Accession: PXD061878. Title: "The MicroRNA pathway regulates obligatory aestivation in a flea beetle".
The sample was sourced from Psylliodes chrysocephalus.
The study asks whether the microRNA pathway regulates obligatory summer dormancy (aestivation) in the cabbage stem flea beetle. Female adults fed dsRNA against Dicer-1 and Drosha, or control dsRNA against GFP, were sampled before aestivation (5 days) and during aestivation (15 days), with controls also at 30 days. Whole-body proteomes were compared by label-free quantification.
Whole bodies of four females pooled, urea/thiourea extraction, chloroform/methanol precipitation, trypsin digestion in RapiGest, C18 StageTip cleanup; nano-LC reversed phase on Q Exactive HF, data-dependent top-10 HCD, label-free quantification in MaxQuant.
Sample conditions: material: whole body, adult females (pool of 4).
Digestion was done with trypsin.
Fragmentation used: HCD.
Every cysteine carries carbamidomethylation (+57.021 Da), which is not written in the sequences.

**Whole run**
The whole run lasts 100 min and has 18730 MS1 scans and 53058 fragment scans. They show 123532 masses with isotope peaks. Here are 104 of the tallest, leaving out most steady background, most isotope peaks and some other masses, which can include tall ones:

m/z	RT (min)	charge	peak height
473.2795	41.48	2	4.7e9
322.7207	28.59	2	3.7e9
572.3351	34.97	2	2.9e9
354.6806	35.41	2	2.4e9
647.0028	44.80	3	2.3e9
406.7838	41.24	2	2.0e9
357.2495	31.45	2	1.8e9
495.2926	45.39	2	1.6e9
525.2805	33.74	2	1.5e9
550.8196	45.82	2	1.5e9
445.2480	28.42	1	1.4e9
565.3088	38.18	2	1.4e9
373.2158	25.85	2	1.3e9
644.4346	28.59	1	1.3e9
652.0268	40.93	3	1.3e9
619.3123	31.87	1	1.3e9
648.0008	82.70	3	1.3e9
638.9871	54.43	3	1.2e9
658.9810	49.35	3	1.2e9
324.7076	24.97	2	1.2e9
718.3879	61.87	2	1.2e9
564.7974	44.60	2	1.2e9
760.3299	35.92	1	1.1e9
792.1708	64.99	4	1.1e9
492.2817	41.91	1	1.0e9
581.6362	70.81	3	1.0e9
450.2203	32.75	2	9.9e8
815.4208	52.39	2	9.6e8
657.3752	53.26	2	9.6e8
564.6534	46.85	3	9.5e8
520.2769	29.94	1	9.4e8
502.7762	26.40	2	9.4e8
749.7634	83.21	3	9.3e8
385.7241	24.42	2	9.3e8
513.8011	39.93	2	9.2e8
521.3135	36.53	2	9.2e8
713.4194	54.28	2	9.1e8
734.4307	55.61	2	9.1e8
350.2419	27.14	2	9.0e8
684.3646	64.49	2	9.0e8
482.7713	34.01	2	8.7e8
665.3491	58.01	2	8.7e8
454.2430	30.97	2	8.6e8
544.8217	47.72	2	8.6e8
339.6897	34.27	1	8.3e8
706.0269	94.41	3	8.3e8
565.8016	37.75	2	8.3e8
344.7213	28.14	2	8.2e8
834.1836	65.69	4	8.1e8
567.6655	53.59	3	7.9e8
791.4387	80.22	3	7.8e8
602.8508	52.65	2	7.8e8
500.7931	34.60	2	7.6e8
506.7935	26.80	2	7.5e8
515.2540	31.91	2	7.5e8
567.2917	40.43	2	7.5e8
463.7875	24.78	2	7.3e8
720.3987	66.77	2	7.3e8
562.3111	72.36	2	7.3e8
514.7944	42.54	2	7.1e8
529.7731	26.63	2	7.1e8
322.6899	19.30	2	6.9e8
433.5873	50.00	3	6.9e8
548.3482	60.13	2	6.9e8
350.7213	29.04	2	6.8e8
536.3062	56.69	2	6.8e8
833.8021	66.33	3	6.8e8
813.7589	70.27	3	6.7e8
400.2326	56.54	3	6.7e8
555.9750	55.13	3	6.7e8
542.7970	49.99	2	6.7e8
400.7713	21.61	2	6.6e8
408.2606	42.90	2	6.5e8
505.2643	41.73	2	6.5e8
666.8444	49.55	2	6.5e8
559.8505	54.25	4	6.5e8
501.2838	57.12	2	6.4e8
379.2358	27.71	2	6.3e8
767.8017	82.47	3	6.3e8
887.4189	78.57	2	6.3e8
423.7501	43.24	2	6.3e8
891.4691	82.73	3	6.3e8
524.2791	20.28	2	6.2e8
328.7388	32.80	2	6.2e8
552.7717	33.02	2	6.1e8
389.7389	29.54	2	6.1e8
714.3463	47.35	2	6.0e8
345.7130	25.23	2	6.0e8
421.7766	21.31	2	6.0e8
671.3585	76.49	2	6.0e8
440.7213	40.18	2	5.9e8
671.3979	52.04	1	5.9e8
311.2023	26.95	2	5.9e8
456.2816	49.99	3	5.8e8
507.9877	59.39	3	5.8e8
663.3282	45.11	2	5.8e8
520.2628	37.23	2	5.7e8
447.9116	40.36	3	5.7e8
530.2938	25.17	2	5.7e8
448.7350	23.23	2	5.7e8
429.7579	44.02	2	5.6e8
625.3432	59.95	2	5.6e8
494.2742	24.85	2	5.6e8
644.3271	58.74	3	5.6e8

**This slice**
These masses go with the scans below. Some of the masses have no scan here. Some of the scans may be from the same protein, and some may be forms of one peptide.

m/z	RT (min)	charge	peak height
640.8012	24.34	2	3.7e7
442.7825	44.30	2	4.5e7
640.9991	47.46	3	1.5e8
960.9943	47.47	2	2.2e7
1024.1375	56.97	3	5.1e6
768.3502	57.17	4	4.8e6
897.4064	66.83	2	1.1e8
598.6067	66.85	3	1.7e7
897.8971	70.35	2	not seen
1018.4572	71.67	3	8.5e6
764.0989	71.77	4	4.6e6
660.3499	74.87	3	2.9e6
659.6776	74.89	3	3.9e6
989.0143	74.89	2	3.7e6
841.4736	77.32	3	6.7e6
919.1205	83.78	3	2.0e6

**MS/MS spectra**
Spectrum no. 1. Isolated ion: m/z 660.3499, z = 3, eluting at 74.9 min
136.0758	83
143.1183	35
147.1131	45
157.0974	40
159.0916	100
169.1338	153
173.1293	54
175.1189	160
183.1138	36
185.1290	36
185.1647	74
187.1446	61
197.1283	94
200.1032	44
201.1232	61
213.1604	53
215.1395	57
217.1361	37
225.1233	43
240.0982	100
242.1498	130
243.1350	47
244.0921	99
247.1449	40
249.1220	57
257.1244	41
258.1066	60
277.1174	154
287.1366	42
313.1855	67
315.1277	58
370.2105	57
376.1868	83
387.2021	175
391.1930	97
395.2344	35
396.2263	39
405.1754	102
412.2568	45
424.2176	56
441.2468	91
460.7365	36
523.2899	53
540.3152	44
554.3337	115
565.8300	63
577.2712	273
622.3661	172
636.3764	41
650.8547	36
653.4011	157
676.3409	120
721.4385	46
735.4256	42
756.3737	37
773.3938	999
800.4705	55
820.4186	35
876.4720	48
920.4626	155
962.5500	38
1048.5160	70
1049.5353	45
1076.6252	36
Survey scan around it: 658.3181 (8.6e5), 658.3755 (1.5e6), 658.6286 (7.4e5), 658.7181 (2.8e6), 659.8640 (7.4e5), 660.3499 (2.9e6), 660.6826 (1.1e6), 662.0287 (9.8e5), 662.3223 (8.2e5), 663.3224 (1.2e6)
Best match: LQQALVFEQFPVWSER selected as M+2 [confident]
Protein: ER membrane protein complex subunit 10 (PSYICH_LOCUS12858, A0A9P0GIR4)
Labelled peaks: {"159.0916": "imm. W", "169.1338": "internal PV-CO", "175.1189": "y1", "185.1290": "internal AL", "185.1647": "internal LV-CO", "197.1283": "internal PV", "200.1032": "internal QA", "213.1604": "internal LV", "225.1233": "b2-NH3", "240.0982": "internal EQ-H2O", "242.1498": "b2", "247.1449": "internal VF", "249.1220": "internal FE-CO", "257.1244": "internal QQ", "258.1066": "internal EQ", "277.1174": "internal FE", "287.1366": "y2-NH3", "313.1855": "internal QAL", "370.2105": "b3", "376.1868": "internal VFE", "387.2021": "y6(2+)", "391.1930": "y3", "405.1754": "internal FEQ", "412.2568": "internal QALV", "424.2176": "b4-NH3", "441.2468": "b4", "460.7365": "y7(2+)", "554.3337": "b5", "577.2712": "y4", "636.3764": "b6-NH3", "653.4011": "b6", "676.3409": "y5", "756.3737": "y6-NH3", "773.3938": "y6", "800.4705": "b7", "920.4626": "y7", "1048.5160": "y8"}

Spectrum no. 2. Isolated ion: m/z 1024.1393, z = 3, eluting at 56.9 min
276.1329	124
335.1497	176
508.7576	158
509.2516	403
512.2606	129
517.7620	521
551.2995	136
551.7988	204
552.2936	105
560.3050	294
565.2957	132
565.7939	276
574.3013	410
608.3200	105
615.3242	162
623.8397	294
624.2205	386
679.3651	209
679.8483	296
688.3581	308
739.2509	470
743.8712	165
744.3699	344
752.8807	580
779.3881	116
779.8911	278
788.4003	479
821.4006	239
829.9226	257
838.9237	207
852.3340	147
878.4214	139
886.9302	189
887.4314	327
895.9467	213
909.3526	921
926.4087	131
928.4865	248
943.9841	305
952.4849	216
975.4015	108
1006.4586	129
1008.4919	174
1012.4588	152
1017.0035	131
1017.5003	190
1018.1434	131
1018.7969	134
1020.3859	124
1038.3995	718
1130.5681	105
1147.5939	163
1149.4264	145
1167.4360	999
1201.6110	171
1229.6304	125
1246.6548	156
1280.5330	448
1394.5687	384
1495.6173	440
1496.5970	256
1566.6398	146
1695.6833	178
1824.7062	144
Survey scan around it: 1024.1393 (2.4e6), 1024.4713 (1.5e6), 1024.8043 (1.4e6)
Best match: QFVHIASHNIVEEATNLEEGLDCECR [confident]
Protein: Apolipophorin (PSYICH_LOCUS3168, A0A9P0CET2)
Labelled peaks: {"276.1329": "b2", "335.1497": "y2", "508.7576": "b9-H2O(2+)", "509.2516": "b9-NH3(2+)", "512.2606": "b4", "517.7620": "b9(2+)", "565.2957": "b10-H2O(2+)", "565.7939": "b10-NH3(2+)", "574.3013": "b10(2+)", "608.3200": "b5-NH3", "615.3242": "b11-NH3(2+)", "623.8397": "b11(2+)", "624.2205": "y4", "679.3651": "b6-NH3", "679.8483": "b12-NH3(2+)", "688.3581": "b12(2+)", "739.2509": "y5", "743.8712": "b13-H2O(2+)", "744.3699": "b13-NH3(2+)", "752.8807": "b13(2+)", "779.3881": "b14-H2O(2+)", "779.8911": "b14-NH3(2+)", "788.4003": "b14(2+)", "829.9226": "b15-H2O(2+)", "838.9237": "b15(2+)", "852.3340": "y6", "886.9302": "b16-H2O(2+)", "887.4314": "b16-NH3(2+)", "895.9467": "b16(2+)", "909.3526": "y7", "943.9841": "b17-NH3(2+)", "952.4849": "b17(2+)", "1008.4919": "b18-NH3(2+)", "1017.0035": "b18(2+)", "1017.5003": "b9-NH3", "1018.1434": "p-H2O(3+)", "1020.3859": "y8-H2O", "1038.3995": "y8", "1130.5681": "b10-NH3", "1147.5939": "b10", "1149.4264": "y9-H2O", "1167.4360": "y9", "1229.6304": "b11-NH3", "1246.6548": "b11", "1280.5330": "y10", "1394.5687": "y11", "1495.6173": "y12", "1566.6398": "y13", "1695.6833": "y14", "1824.7062": "y15"}

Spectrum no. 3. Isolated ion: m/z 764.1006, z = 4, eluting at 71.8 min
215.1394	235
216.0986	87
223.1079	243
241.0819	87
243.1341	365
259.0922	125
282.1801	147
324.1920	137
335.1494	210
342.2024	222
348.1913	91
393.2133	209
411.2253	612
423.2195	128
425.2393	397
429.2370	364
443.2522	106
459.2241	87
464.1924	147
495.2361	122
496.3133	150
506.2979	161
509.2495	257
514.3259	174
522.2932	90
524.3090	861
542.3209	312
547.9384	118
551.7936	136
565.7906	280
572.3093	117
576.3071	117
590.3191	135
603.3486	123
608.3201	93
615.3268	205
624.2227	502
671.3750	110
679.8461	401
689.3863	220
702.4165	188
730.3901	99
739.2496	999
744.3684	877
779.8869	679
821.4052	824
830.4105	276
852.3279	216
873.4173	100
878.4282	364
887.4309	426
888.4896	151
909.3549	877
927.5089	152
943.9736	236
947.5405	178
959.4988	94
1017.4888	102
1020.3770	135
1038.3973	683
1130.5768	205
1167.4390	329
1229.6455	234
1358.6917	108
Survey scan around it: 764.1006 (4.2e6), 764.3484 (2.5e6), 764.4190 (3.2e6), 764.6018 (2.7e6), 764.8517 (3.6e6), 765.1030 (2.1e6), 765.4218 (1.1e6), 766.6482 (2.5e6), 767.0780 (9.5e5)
Compared with scan 2, the neutral mass is about 17.02 Da lighter. Recurring here: scan 2's y2, y4, y5, y6, y7, y8 and y9. Moved by the same mass, divided by the ion's charge: that scan's b4 to 495.2361, b9(2+) to 509.2495, b10 to 1130.5768, b10(2+) to 565.7906, b11 to 1229.6455.
Best match: [-17.0265]-QFVHIASHNIVEEATNLEEGLDCECR [confident]
Protein: Apolipophorin (PSYICH_LOCUS3168, A0A9P0CET2)
Labelled peaks: {"215.1394": "internal LE-CO", "216.0986": "internal TN", "241.0819": "internal EE-H2O", "243.1341": "internal LE", "259.0922": "internal EE", "324.1920": "internal IVE-H2O", "335.1494": "y2", "342.2024": "internal IVE", "464.1924": "y3", "495.2361": "b4", "509.2495": "b9(2+)", "565.7906": "b10(2+)", "608.3201": "b5", "615.3268": "b11(2+)", "624.2227": "y4", "679.8461": "b12(2+)", "739.2496": "y5", "744.3684": "b13(2+)", "779.8869": "b14(2+)", "821.4052": "b15-H2O(2+)", "830.4105": "b15(2+)", "852.3279": "y6", "878.4282": "b16-H2O(2+)", "887.4309": "b16(2+)", "909.3549": "y7", "943.9736": "b17(2+)", "1017.4888": "b9", "1038.3973": "y8", "1130.5768": "b10", "1167.4390": "y9", "1229.6455": "b11", "1358.6917": "b12"}

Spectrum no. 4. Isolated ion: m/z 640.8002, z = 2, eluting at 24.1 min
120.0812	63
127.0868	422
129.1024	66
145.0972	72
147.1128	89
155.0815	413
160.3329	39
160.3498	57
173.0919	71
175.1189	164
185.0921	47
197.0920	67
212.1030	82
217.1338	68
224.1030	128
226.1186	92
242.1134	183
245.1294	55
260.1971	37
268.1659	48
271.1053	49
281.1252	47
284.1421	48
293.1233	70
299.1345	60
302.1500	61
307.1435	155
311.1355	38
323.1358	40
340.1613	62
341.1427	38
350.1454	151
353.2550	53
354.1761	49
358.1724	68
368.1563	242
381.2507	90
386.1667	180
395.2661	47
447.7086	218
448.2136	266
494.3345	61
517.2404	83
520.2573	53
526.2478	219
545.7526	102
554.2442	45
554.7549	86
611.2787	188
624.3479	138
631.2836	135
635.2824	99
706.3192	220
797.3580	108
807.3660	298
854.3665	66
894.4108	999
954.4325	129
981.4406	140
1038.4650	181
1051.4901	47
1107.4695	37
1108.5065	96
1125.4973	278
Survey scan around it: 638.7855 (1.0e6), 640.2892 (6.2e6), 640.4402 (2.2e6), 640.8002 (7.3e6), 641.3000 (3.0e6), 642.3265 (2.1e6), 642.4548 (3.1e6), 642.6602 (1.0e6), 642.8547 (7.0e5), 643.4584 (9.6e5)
Best match: ATGPFTADNVCK [confident]
Protein: Apolipophorin (PSYICH_LOCUS3168, A0A9P0CET2)
Labelled peaks: {"120.0812": "imm. F", "129.1024": "y1-H2O", "145.0972": "a2", "147.1128": "y1", "155.0815": "b2-H2O", "173.0919": "b2", "212.1030": "b3-H2O", "302.1500": "internal GPF", "307.1435": "y2", "517.2404": "y9-H2O(2+)", "520.2573": "y4", "526.2478": "y9(2+)", "545.7526": "y10-H2O(2+)", "554.7549": "y10(2+)", "635.2824": "y5", "706.3192": "y6", "807.3660": "y7", "954.4325": "y8", "1051.4901": "y9", "1108.5065": "y10"}

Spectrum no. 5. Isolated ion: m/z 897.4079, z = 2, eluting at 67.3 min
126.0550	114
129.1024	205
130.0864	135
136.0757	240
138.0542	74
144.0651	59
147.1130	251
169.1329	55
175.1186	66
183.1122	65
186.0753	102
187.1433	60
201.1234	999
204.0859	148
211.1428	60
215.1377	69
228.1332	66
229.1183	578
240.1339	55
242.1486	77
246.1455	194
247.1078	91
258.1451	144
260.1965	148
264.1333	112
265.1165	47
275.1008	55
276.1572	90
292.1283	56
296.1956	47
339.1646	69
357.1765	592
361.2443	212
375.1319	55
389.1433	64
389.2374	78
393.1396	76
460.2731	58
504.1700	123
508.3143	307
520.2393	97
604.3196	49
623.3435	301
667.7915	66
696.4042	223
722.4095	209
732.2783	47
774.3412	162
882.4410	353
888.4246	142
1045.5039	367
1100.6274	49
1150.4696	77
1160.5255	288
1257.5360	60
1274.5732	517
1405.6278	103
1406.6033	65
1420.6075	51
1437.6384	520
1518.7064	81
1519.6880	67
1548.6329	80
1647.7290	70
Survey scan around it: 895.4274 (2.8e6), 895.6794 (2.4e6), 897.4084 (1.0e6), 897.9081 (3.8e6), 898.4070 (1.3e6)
Best match: DLQYNDYCVDFTLK [confident]
Protein: Apolipophorin (PSYICH_LOCUS3168, A0A9P0CET2)
Labelled peaks: {"129.1024": "y1-H2O", "130.0864": "y1-NH3", "136.0757": "imm. Y", "147.1130": "y1", "187.1433": "internal TL-CO", "201.1234": "a2", "215.1377": "internal TL", "229.1183": "b2", "242.1486": "internal LQ", "260.1965": "y2", "264.1333": "internal QY-CO", "292.1283": "internal QY", "339.1646": "b3-H2O", "357.1765": "b3", "361.2443": "y3", "375.1319": "internal CVD", "393.1396": "internal YND", "508.3143": "y4", "520.2393": "b4", "623.3435": "y5", "722.4095": "y6", "732.2783": "b6-NH3", "774.3412": "y12-H2O(2+)", "882.4410": "y7", "1045.5039": "y8", "1160.5255": "y9", "1257.5360": "y10-NH3", "1274.5732": "y10", "1420.6075": "y11-NH3", "1437.6384": "y11"}

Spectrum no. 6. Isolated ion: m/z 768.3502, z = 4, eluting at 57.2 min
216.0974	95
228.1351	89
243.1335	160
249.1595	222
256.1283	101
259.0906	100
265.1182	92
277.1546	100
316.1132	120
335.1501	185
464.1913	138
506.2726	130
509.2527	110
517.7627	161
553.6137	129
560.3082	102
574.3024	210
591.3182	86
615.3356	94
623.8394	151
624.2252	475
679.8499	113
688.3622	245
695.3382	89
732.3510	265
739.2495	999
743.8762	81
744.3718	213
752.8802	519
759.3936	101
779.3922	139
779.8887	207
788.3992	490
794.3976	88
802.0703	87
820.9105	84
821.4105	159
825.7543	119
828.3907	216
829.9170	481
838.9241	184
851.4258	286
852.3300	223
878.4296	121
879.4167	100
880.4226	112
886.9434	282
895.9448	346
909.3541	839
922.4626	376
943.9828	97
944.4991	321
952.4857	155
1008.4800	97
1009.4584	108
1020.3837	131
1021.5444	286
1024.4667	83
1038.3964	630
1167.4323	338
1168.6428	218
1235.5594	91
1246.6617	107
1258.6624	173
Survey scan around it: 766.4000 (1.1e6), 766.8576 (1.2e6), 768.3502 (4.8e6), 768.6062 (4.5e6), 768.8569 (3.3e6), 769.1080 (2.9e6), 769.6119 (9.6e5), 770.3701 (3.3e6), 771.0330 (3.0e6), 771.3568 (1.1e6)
The same neutral mass as scan 2, at another charge and at about the same time. The peaks in common include scan 2's b17(2+), y2, y4, y5, y6, y7, y8 and y9.
Best match: QFVHIASHNIVEEATNLEEGLDCECR [probable]
Protein: Apolipophorin (PSYICH_LOCUS3168, A0A9P0CET2)
Labelled peaks: {"216.0974": "internal TN", "228.1351": "internal NI", "243.1335": "internal LE", "259.0906": "internal EE", "316.1132": "internal EEG", "335.1501": "y2", "464.1913": "y3", "509.2527": "b9-NH3(2+)", "517.7627": "b9(2+)", "574.3024": "b10(2+)", "623.8394": "b11(2+)", "624.2252": "y4", "679.8499": "b12-NH3(2+)", "688.3622": "b12(2+)", "739.2495": "y5", "743.8762": "b13-H2O(2+)", "744.3718": "b13-NH3(2+)", "752.8802": "b13(2+)", "779.3922": "b14-H2O(2+)", "779.8887": "b14-NH3(2+)", "788.3992": "b14(2+)", "829.9170": "b15-H2O(2+)", "838.9241": "b15(2+)", "852.3300": "y6", "886.9434": "b16-H2O(2+)", "895.9448": "b16(2+)", "909.3541": "y7", "943.9828": "b17-NH3(2+)", "952.4857": "b17(2+)", "1020.3837": "y8-H2O", "1038.3964": "y8", "1167.4323": "y9", "1246.6617": "b11"}

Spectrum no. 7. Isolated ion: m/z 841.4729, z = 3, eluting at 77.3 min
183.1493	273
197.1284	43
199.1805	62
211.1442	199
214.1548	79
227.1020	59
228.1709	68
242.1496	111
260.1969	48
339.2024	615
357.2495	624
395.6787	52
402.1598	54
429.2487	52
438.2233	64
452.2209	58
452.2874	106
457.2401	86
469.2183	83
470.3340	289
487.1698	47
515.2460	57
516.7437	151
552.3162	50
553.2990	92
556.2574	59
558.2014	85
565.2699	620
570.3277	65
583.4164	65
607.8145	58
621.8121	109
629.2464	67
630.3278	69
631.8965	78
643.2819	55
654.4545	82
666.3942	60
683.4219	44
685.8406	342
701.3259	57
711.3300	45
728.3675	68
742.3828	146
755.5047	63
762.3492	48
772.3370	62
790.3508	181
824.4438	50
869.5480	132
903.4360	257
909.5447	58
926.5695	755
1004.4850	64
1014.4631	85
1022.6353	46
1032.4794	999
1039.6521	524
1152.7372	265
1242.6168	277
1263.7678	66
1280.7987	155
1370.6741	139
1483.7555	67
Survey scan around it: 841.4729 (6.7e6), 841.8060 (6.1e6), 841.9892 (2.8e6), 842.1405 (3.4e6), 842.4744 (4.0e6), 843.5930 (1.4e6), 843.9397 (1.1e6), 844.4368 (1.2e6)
Best match: PAYHSSFLEPIQIIGNTAILPLK [confident]
Protein: Actin-related protein 2/3 complex subunit 3 (PSYICH_LOCUS12778, A0A9P0CZ02)
Labelled peaks: {"183.1493": "internal PI-CO", "211.1442": "internal PI", "214.1548": "internal IQ-CO", "227.1020": "internal EP", "242.1496": "internal IQ", "260.1969": "y2", "339.2024": "internal PIQ", "357.2495": "y3", "395.6787": "b7(2+)", "452.2209": "b8(2+)", "452.2874": "internal PIQI", "469.2183": "b4", "470.3340": "y4", "516.7437": "b9(2+)", "556.2574": "b5", "565.2699": "b10(2+)", "583.4164": "y5", "621.8121": "b11(2+)", "631.8965": "y12-H2O(2+)", "643.2819": "b6", "654.4545": "y6", "685.8406": "b12(2+)", "742.3828": "b13(2+)", "755.5047": "y7", "772.3370": "b7-H2O", "790.3508": "b7", "869.5480": "y8", "903.4360": "b8", "909.5447": "y9-NH3", "926.5695": "y9", "1004.4850": "a9", "1014.4631": "b9-H2O", "1032.4794": "b9", "1039.6521": "y10", "1152.7372": "y11", "1242.6168": "b11", "1263.7678": "y12-NH3", "1280.7987": "y12", "1370.6741": "b12", "1483.7555": "b13"}

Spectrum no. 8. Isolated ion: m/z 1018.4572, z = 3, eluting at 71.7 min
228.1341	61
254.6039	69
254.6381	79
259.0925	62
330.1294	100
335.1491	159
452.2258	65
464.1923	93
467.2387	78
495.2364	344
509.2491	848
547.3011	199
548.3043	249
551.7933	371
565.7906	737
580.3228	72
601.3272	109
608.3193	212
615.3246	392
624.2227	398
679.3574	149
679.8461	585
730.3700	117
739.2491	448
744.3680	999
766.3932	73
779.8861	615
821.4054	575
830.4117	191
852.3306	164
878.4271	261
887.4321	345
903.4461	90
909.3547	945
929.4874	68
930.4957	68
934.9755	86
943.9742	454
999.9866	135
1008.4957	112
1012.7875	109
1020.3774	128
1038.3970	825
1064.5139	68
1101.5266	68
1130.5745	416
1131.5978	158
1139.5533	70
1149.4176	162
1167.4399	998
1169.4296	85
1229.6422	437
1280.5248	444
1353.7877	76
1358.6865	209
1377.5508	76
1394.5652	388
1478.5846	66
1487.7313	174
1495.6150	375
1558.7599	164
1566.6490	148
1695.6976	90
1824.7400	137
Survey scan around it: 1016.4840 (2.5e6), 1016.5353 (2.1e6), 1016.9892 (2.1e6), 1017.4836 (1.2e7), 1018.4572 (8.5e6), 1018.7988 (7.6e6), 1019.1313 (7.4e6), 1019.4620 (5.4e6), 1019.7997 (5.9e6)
Same neutral mass as scan 3, in a different charge state and at about the same time. Recurring here: scan 3's y2, y3, y4, y5, y6, y7, y8 and y9.
Best match: [-17.0265]-QFVHIASHNIVEEATNLEEGLDCECR [probable]
Protein: Apolipophorin (PSYICH_LOCUS3168, A0A9P0CET2)
Labelled peaks: {"228.1341": "internal NI", "259.0925": "internal EE", "330.1294": "internal EEA", "335.1491": "y2", "452.2258": "b8(2+)", "464.1923": "y3", "467.2387": "a4", "495.2364": "b4", "509.2491": "b9(2+)", "565.7906": "b10(2+)", "580.3228": "a5", "608.3193": "b5", "615.3246": "b11(2+)", "624.2227": "y4", "679.3574": "b6", "679.8461": "b12(2+)", "739.2491": "y5", "744.3680": "b13(2+)", "766.3932": "b7", "779.8861": "b14(2+)", "821.4054": "b15-H2O(2+)", "830.4117": "b15(2+)", "852.3306": "y6", "878.4271": "b16-H2O(2+)", "887.4321": "b16(2+)", "903.4461": "b8", "909.3547": "y7", "934.9755": "b17-H2O(2+)", "943.9742": "b17(2+)", "999.9866": "b18-NH3(2+)", "1008.4957": "b18(2+)", "1012.7875": "p-NH3(3+)", "1038.3970": "y8", "1101.5266": "b20(2+)", "1130.5745": "b10", "1167.4399": "y9", "1229.6422": "b11", "1280.5248": "y10", "1358.6865": "b12", "1377.5508": "y11-NH3", "1394.5652": "y11", "1478.5846": "y12-NH3", "1487.7313": "b13", "1495.6150": "y12", "1558.7599": "b14", "1566.6490": "y13", "1695.6976": "y14", "1824.7400": "y15"}

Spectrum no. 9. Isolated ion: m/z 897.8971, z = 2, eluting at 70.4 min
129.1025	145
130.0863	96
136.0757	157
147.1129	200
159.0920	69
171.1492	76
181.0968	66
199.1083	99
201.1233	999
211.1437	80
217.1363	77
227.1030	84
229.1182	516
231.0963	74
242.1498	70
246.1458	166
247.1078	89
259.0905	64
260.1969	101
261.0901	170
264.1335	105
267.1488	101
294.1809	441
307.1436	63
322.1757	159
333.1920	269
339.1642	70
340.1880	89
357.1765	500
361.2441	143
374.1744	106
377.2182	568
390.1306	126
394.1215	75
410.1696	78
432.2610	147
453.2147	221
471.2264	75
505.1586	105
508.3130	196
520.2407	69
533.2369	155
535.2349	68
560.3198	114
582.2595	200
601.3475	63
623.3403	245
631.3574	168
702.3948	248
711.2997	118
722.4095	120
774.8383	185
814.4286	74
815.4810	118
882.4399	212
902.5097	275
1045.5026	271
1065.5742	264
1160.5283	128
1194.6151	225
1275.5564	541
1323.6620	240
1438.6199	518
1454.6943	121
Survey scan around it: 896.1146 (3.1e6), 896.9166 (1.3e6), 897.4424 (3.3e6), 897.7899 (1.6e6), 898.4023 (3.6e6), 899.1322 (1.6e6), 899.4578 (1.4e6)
Relative to scan 5, this peptide measures about 0.98 Da heavier. Recurring here: that scan's y2, y3, y4, y5, y6, y7, y8 and y9. Shifted by that mass: scan 5's y10 to 1275.5564, y11 to 1438.6199.
Best match: DLQYN[+0.9840]DYCVDFTLK [confident]
Protein: Apolipophorin (PSYICH_LOCUS3168, A0A9P0CET2)
Labelled peaks: {"129.1025": "y1-H2O", "130.0863": "y1-NH3", "136.0757": "imm. Y", "147.1129": "y1", "201.1233": "a2", "229.1182": "b2", "242.1498": "internal LQ", "260.1969": "y2", "339.1642": "b3-H2O", "357.1765": "b3", "361.2441": "y3", "394.1215": "internal YN[+0.9840]D", "508.3130": "y4", "520.2407": "b4", "623.3403": "y5", "711.2997": "y11-NH3(2+)", "722.4095": "y6", "774.8383": "y12-H2O(2+)", "882.4399": "y7", "1045.5026": "y8", "1160.5283": "y9", "1275.5564": "y10", "1438.6199": "y11"}

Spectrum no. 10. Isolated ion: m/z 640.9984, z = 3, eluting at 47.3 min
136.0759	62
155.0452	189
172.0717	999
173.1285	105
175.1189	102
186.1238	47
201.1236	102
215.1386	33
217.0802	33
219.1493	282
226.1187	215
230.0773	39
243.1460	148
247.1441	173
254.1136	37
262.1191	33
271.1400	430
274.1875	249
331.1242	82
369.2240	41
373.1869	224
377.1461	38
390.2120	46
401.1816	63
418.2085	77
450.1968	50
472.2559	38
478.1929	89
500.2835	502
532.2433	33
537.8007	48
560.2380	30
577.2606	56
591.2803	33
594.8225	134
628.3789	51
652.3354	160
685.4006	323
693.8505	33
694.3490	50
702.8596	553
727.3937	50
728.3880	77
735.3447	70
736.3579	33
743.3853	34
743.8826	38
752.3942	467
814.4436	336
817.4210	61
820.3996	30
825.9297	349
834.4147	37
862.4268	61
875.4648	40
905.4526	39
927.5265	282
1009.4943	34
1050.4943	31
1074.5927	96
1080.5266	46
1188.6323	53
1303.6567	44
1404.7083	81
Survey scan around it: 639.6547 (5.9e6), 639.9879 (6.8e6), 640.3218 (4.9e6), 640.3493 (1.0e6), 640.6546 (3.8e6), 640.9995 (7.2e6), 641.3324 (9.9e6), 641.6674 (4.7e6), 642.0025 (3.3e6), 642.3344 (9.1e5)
Best match: GNVFVTDNFLEGKPEVR [confident]
Protein: Apolipophorin (PSYICH_LOCUS3168, A0A9P0CET2)
Labelled peaks: {"155.0452": "b2-NH3", "172.0717": "b2", "173.1285": "internal VT-CO", "175.1189": "y1", "186.1238": "internal GK", "201.1236": "internal VT", "217.0802": "internal TD", "219.1493": "internal VF-CO", "230.0773": "internal DN", "243.1460": "a3", "247.1441": "internal VF", "254.1136": "b3-NH3", "262.1191": "internal NF", "271.1400": "b3", "274.1875": "y2", "331.1242": "internal TDN", "377.1461": "internal DNF", "390.2120": "a4", "401.1816": "b4-NH3", "418.2085": "b4", "478.1929": "internal TDNF", "500.2835": "y4", "537.8007": "y9(2+)", "594.8225": "y10(2+)", "628.3789": "y5", "652.3354": "y11(2+)", "685.4006": "y6", "693.8505": "y12-H2O(2+)", "694.3490": "y12-NH3(2+)", "702.8596": "y12(2+)", "743.3853": "y13-H2O(2+)", "743.8826": "y13-NH3(2+)", "752.3942": "y13(2+)", "814.4436": "y7", "817.4210": "y14-NH3(2+)", "825.9297": "y14(2+)", "875.4648": "y15(2+)", "927.5265": "y8", "1074.5927": "y9", "1188.6323": "y10", "1303.6567": "y11", "1404.7083": "y12"}

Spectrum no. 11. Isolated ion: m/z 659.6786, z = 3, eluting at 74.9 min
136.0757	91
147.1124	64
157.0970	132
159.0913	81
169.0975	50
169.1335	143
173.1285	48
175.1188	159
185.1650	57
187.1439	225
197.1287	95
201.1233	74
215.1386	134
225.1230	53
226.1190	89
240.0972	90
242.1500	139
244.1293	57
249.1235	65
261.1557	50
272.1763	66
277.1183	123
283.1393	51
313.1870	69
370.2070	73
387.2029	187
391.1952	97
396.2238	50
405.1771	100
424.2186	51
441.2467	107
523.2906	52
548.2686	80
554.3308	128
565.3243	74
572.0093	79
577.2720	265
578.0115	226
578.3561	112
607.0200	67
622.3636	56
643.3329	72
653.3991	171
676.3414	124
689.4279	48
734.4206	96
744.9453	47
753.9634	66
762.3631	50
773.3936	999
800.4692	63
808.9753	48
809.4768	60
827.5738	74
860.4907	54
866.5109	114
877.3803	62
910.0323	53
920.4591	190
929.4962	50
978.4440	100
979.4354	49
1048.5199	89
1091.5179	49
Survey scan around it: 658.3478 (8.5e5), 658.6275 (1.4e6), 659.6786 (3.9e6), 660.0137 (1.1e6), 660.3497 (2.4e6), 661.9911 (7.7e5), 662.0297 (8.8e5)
Best match: LQQALVFEQFPVWSER [confident]
Protein: ER membrane protein complex subunit 10 (PSYICH_LOCUS12858, A0A9P0GIR4)
Labelled peaks: {"159.0913": "imm. W", "169.1335": "internal PV-CO", "175.1188": "y1", "197.1287": "internal PV", "225.1230": "b2-NH3", "242.1500": "b2", "249.1235": "internal FE-CO", "277.1183": "internal FE", "313.1870": "internal QAL", "370.2070": "b3", "387.2029": "y6(2+)", "391.1952": "y3", "405.1771": "internal FEQ", "424.2186": "b4-NH3", "441.2467": "b4", "554.3308": "b5", "577.2720": "y4", "653.3991": "b6", "676.3414": "y5", "773.3936": "y6", "800.4692": "b7", "920.4591": "y7", "1048.5199": "y8"}
Looks chimeric with: TLEAEVLQLTDDVANSEK/3 at m/z 659.00, with y1 147.1124, b2 215.1386, y5 548.2686, b6 643.3329, y7 762.3631, y9 978.4440, y10 1091.5179

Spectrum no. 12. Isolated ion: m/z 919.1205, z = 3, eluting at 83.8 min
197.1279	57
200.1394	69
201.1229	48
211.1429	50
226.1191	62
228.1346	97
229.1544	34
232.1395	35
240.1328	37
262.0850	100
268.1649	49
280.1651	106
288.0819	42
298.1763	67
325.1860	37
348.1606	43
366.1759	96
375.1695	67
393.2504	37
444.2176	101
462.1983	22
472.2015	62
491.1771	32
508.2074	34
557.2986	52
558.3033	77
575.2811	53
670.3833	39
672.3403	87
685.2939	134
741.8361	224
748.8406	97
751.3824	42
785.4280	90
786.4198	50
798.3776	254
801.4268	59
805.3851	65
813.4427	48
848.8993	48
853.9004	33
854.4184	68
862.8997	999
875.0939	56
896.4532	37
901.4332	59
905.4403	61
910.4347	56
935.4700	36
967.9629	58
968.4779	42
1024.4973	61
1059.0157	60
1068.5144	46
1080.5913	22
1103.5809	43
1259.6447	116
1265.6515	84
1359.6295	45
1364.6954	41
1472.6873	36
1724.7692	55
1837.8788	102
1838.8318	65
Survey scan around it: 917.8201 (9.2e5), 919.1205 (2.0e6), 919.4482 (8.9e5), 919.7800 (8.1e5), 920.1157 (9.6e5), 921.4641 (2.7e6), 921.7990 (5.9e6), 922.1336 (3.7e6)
Best match: DIHSDCNIREELLEIPLSLM[+15.9949]NLD [probable]
Protein: ABC-2 type transporter transmembrane domain-containing protein (PSYICH_LOCUS1658, A0A9P0CIN6)
Labelled peaks: {"200.1394": "internal NI-CO", "201.1229": "a2", "211.1429": "internal IP", "228.1346": "internal NI", "262.0850": "internal M[+15.9949]N", "280.1651": "internal PLS-H2O", "298.1763": "internal PLS", "348.1606": "internal SLM[+15.9949]", "366.1759": "b3", "375.1695": "internal LM[+15.9949]N", "462.1983": "internal SLM[+15.9949]N", "491.1771": "y4-NH3", "508.2074": "y4", "672.3403": "internal PLSLM[+15.9949]N", "685.2939": "b11(2+)", "741.8361": "b12(2+)", "798.3776": "b13(2+)", "853.9004": "b14-H2O(2+)", "862.8997": "b14(2+)", "901.4332": "y8-NH3", "910.4347": "b15-H2O(2+)", "967.9629": "b16(2+)", "1059.0157": "b18-H2O(2+)", "1837.8788": "b15"}

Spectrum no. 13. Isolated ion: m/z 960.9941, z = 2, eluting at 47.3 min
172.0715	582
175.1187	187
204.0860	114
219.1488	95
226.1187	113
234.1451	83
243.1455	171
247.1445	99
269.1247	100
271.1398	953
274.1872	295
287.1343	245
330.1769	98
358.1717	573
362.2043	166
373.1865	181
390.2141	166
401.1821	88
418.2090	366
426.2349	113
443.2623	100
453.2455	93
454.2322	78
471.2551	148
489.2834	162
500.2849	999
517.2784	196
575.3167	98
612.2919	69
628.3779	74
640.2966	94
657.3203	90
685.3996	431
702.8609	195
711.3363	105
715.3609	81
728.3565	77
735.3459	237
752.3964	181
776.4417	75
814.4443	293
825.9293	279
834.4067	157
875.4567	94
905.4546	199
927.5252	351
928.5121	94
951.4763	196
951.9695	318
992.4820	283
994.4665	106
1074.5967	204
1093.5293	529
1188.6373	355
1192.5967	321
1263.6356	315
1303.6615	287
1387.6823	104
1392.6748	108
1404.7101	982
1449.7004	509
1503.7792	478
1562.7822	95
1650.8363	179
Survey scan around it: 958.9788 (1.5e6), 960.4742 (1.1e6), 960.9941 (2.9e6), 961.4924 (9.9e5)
Same neutral mass as scan 10, in a different charge state and at about the same time. Shared peaks include scan 10's y9, y10, y11, y12, y12(2+), y13(2+), y14(2+) and y15(2+).
Best match: GNVFVTDNFLEGKPEVR [confident]
Protein: Apolipophorin (PSYICH_LOCUS3168, A0A9P0CET2)
Labelled peaks: {"172.0715": "b2", "175.1187": "y1", "219.1488": "internal VF-CO", "243.1455": "a3", "247.1445": "internal VF", "271.1398": "b3", "274.1872": "y2", "390.2141": "a4", "401.1821": "b4-NH3", "418.2090": "b4", "489.2834": "a5", "500.2849": "y4", "517.2784": "b5", "628.3779": "y5", "685.3996": "y6", "702.8609": "y12(2+)", "752.3964": "y13(2+)", "814.4443": "y7", "825.9293": "y14(2+)", "875.4567": "y15(2+)", "927.5252": "y8", "994.4665": "b9", "1074.5967": "y9", "1188.6373": "y10", "1303.6615": "y11", "1387.6823": "y12-NH3", "1404.7101": "y12", "1503.7792": "y13", "1650.8363": "y14"}

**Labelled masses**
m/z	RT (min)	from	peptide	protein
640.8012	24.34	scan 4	ATGPFTADNVCK	Apolipophorin (A0A9P0CET2)
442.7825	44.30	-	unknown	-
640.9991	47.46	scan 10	GNVFVTDNFLEGKPEVR	Apolipophorin (A0A9P0CET2)
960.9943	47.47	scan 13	GNVFVTDNFLEGKPEVR	Apolipophorin (A0A9P0CET2)
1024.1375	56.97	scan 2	QFVHIASHNIVEEATNLEEGLDCECR	Apolipophorin (A0A9P0CET2)
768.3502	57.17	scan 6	QFVHIASHNIVEEATNLEEGLDCECR	Apolipophorin (A0A9P0CET2)
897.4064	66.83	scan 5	DLQYNDYCVDFTLK	Apolipophorin (A0A9P0CET2)
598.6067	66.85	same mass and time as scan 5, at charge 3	DLQYNDYCVDFTLK	Apolipophorin (A0A9P0CET2)
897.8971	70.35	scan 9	DLQYN[+0.9840]DYCVDFTLK	Apolipophorin (A0A9P0CET2)
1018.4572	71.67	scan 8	[-17.0265]-QFVHIASHNIVEEATNLEEGLDCECR	Apolipophorin (A0A9P0CET2)
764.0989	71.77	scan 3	[-17.0265]-QFVHIASHNIVEEATNLEEGLDCECR	Apolipophorin (A0A9P0CET2)
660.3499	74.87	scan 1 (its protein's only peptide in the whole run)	LQQALVFEQFPVWSER selected as M+2	ER membrane protein complex subunit 10 (A0A9P0GIR4) (rests on one peptide)
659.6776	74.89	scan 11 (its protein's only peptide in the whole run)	LQQALVFEQFPVWSER	ER membrane protein complex subunit 10 (A0A9P0GIR4) (rests on one peptide)
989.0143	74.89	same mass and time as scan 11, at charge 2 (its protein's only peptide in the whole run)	LQQALVFEQFPVWSER	ER membrane protein complex subunit 10 (A0A9P0GIR4) (rests on one peptide)
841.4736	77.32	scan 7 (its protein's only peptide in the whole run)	PAYHSSFLEPIQIIGNTAILPLK	Actin-related protein 2/3 complex subunit 3 (A0A9P0CZ02) (rests on one peptide)
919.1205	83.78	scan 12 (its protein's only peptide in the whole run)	DIHSDCNIREELLEIPLSLM[+15.9949]NLD	ABC-2 type transporter transmembrane domain-containing protein (A0A9P0CIN6) (rests on one peptide)

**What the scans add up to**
- Scans 2, 3, 4, 5, 6, 8, 9, 10 and 13: 4 peptides of Apolipophorin (PSYICH_LOCUS3168, A0A9P0CET2). These scans cover residues 3268-3281, 3284-3300 and 3302-3339 of its 3356 residues.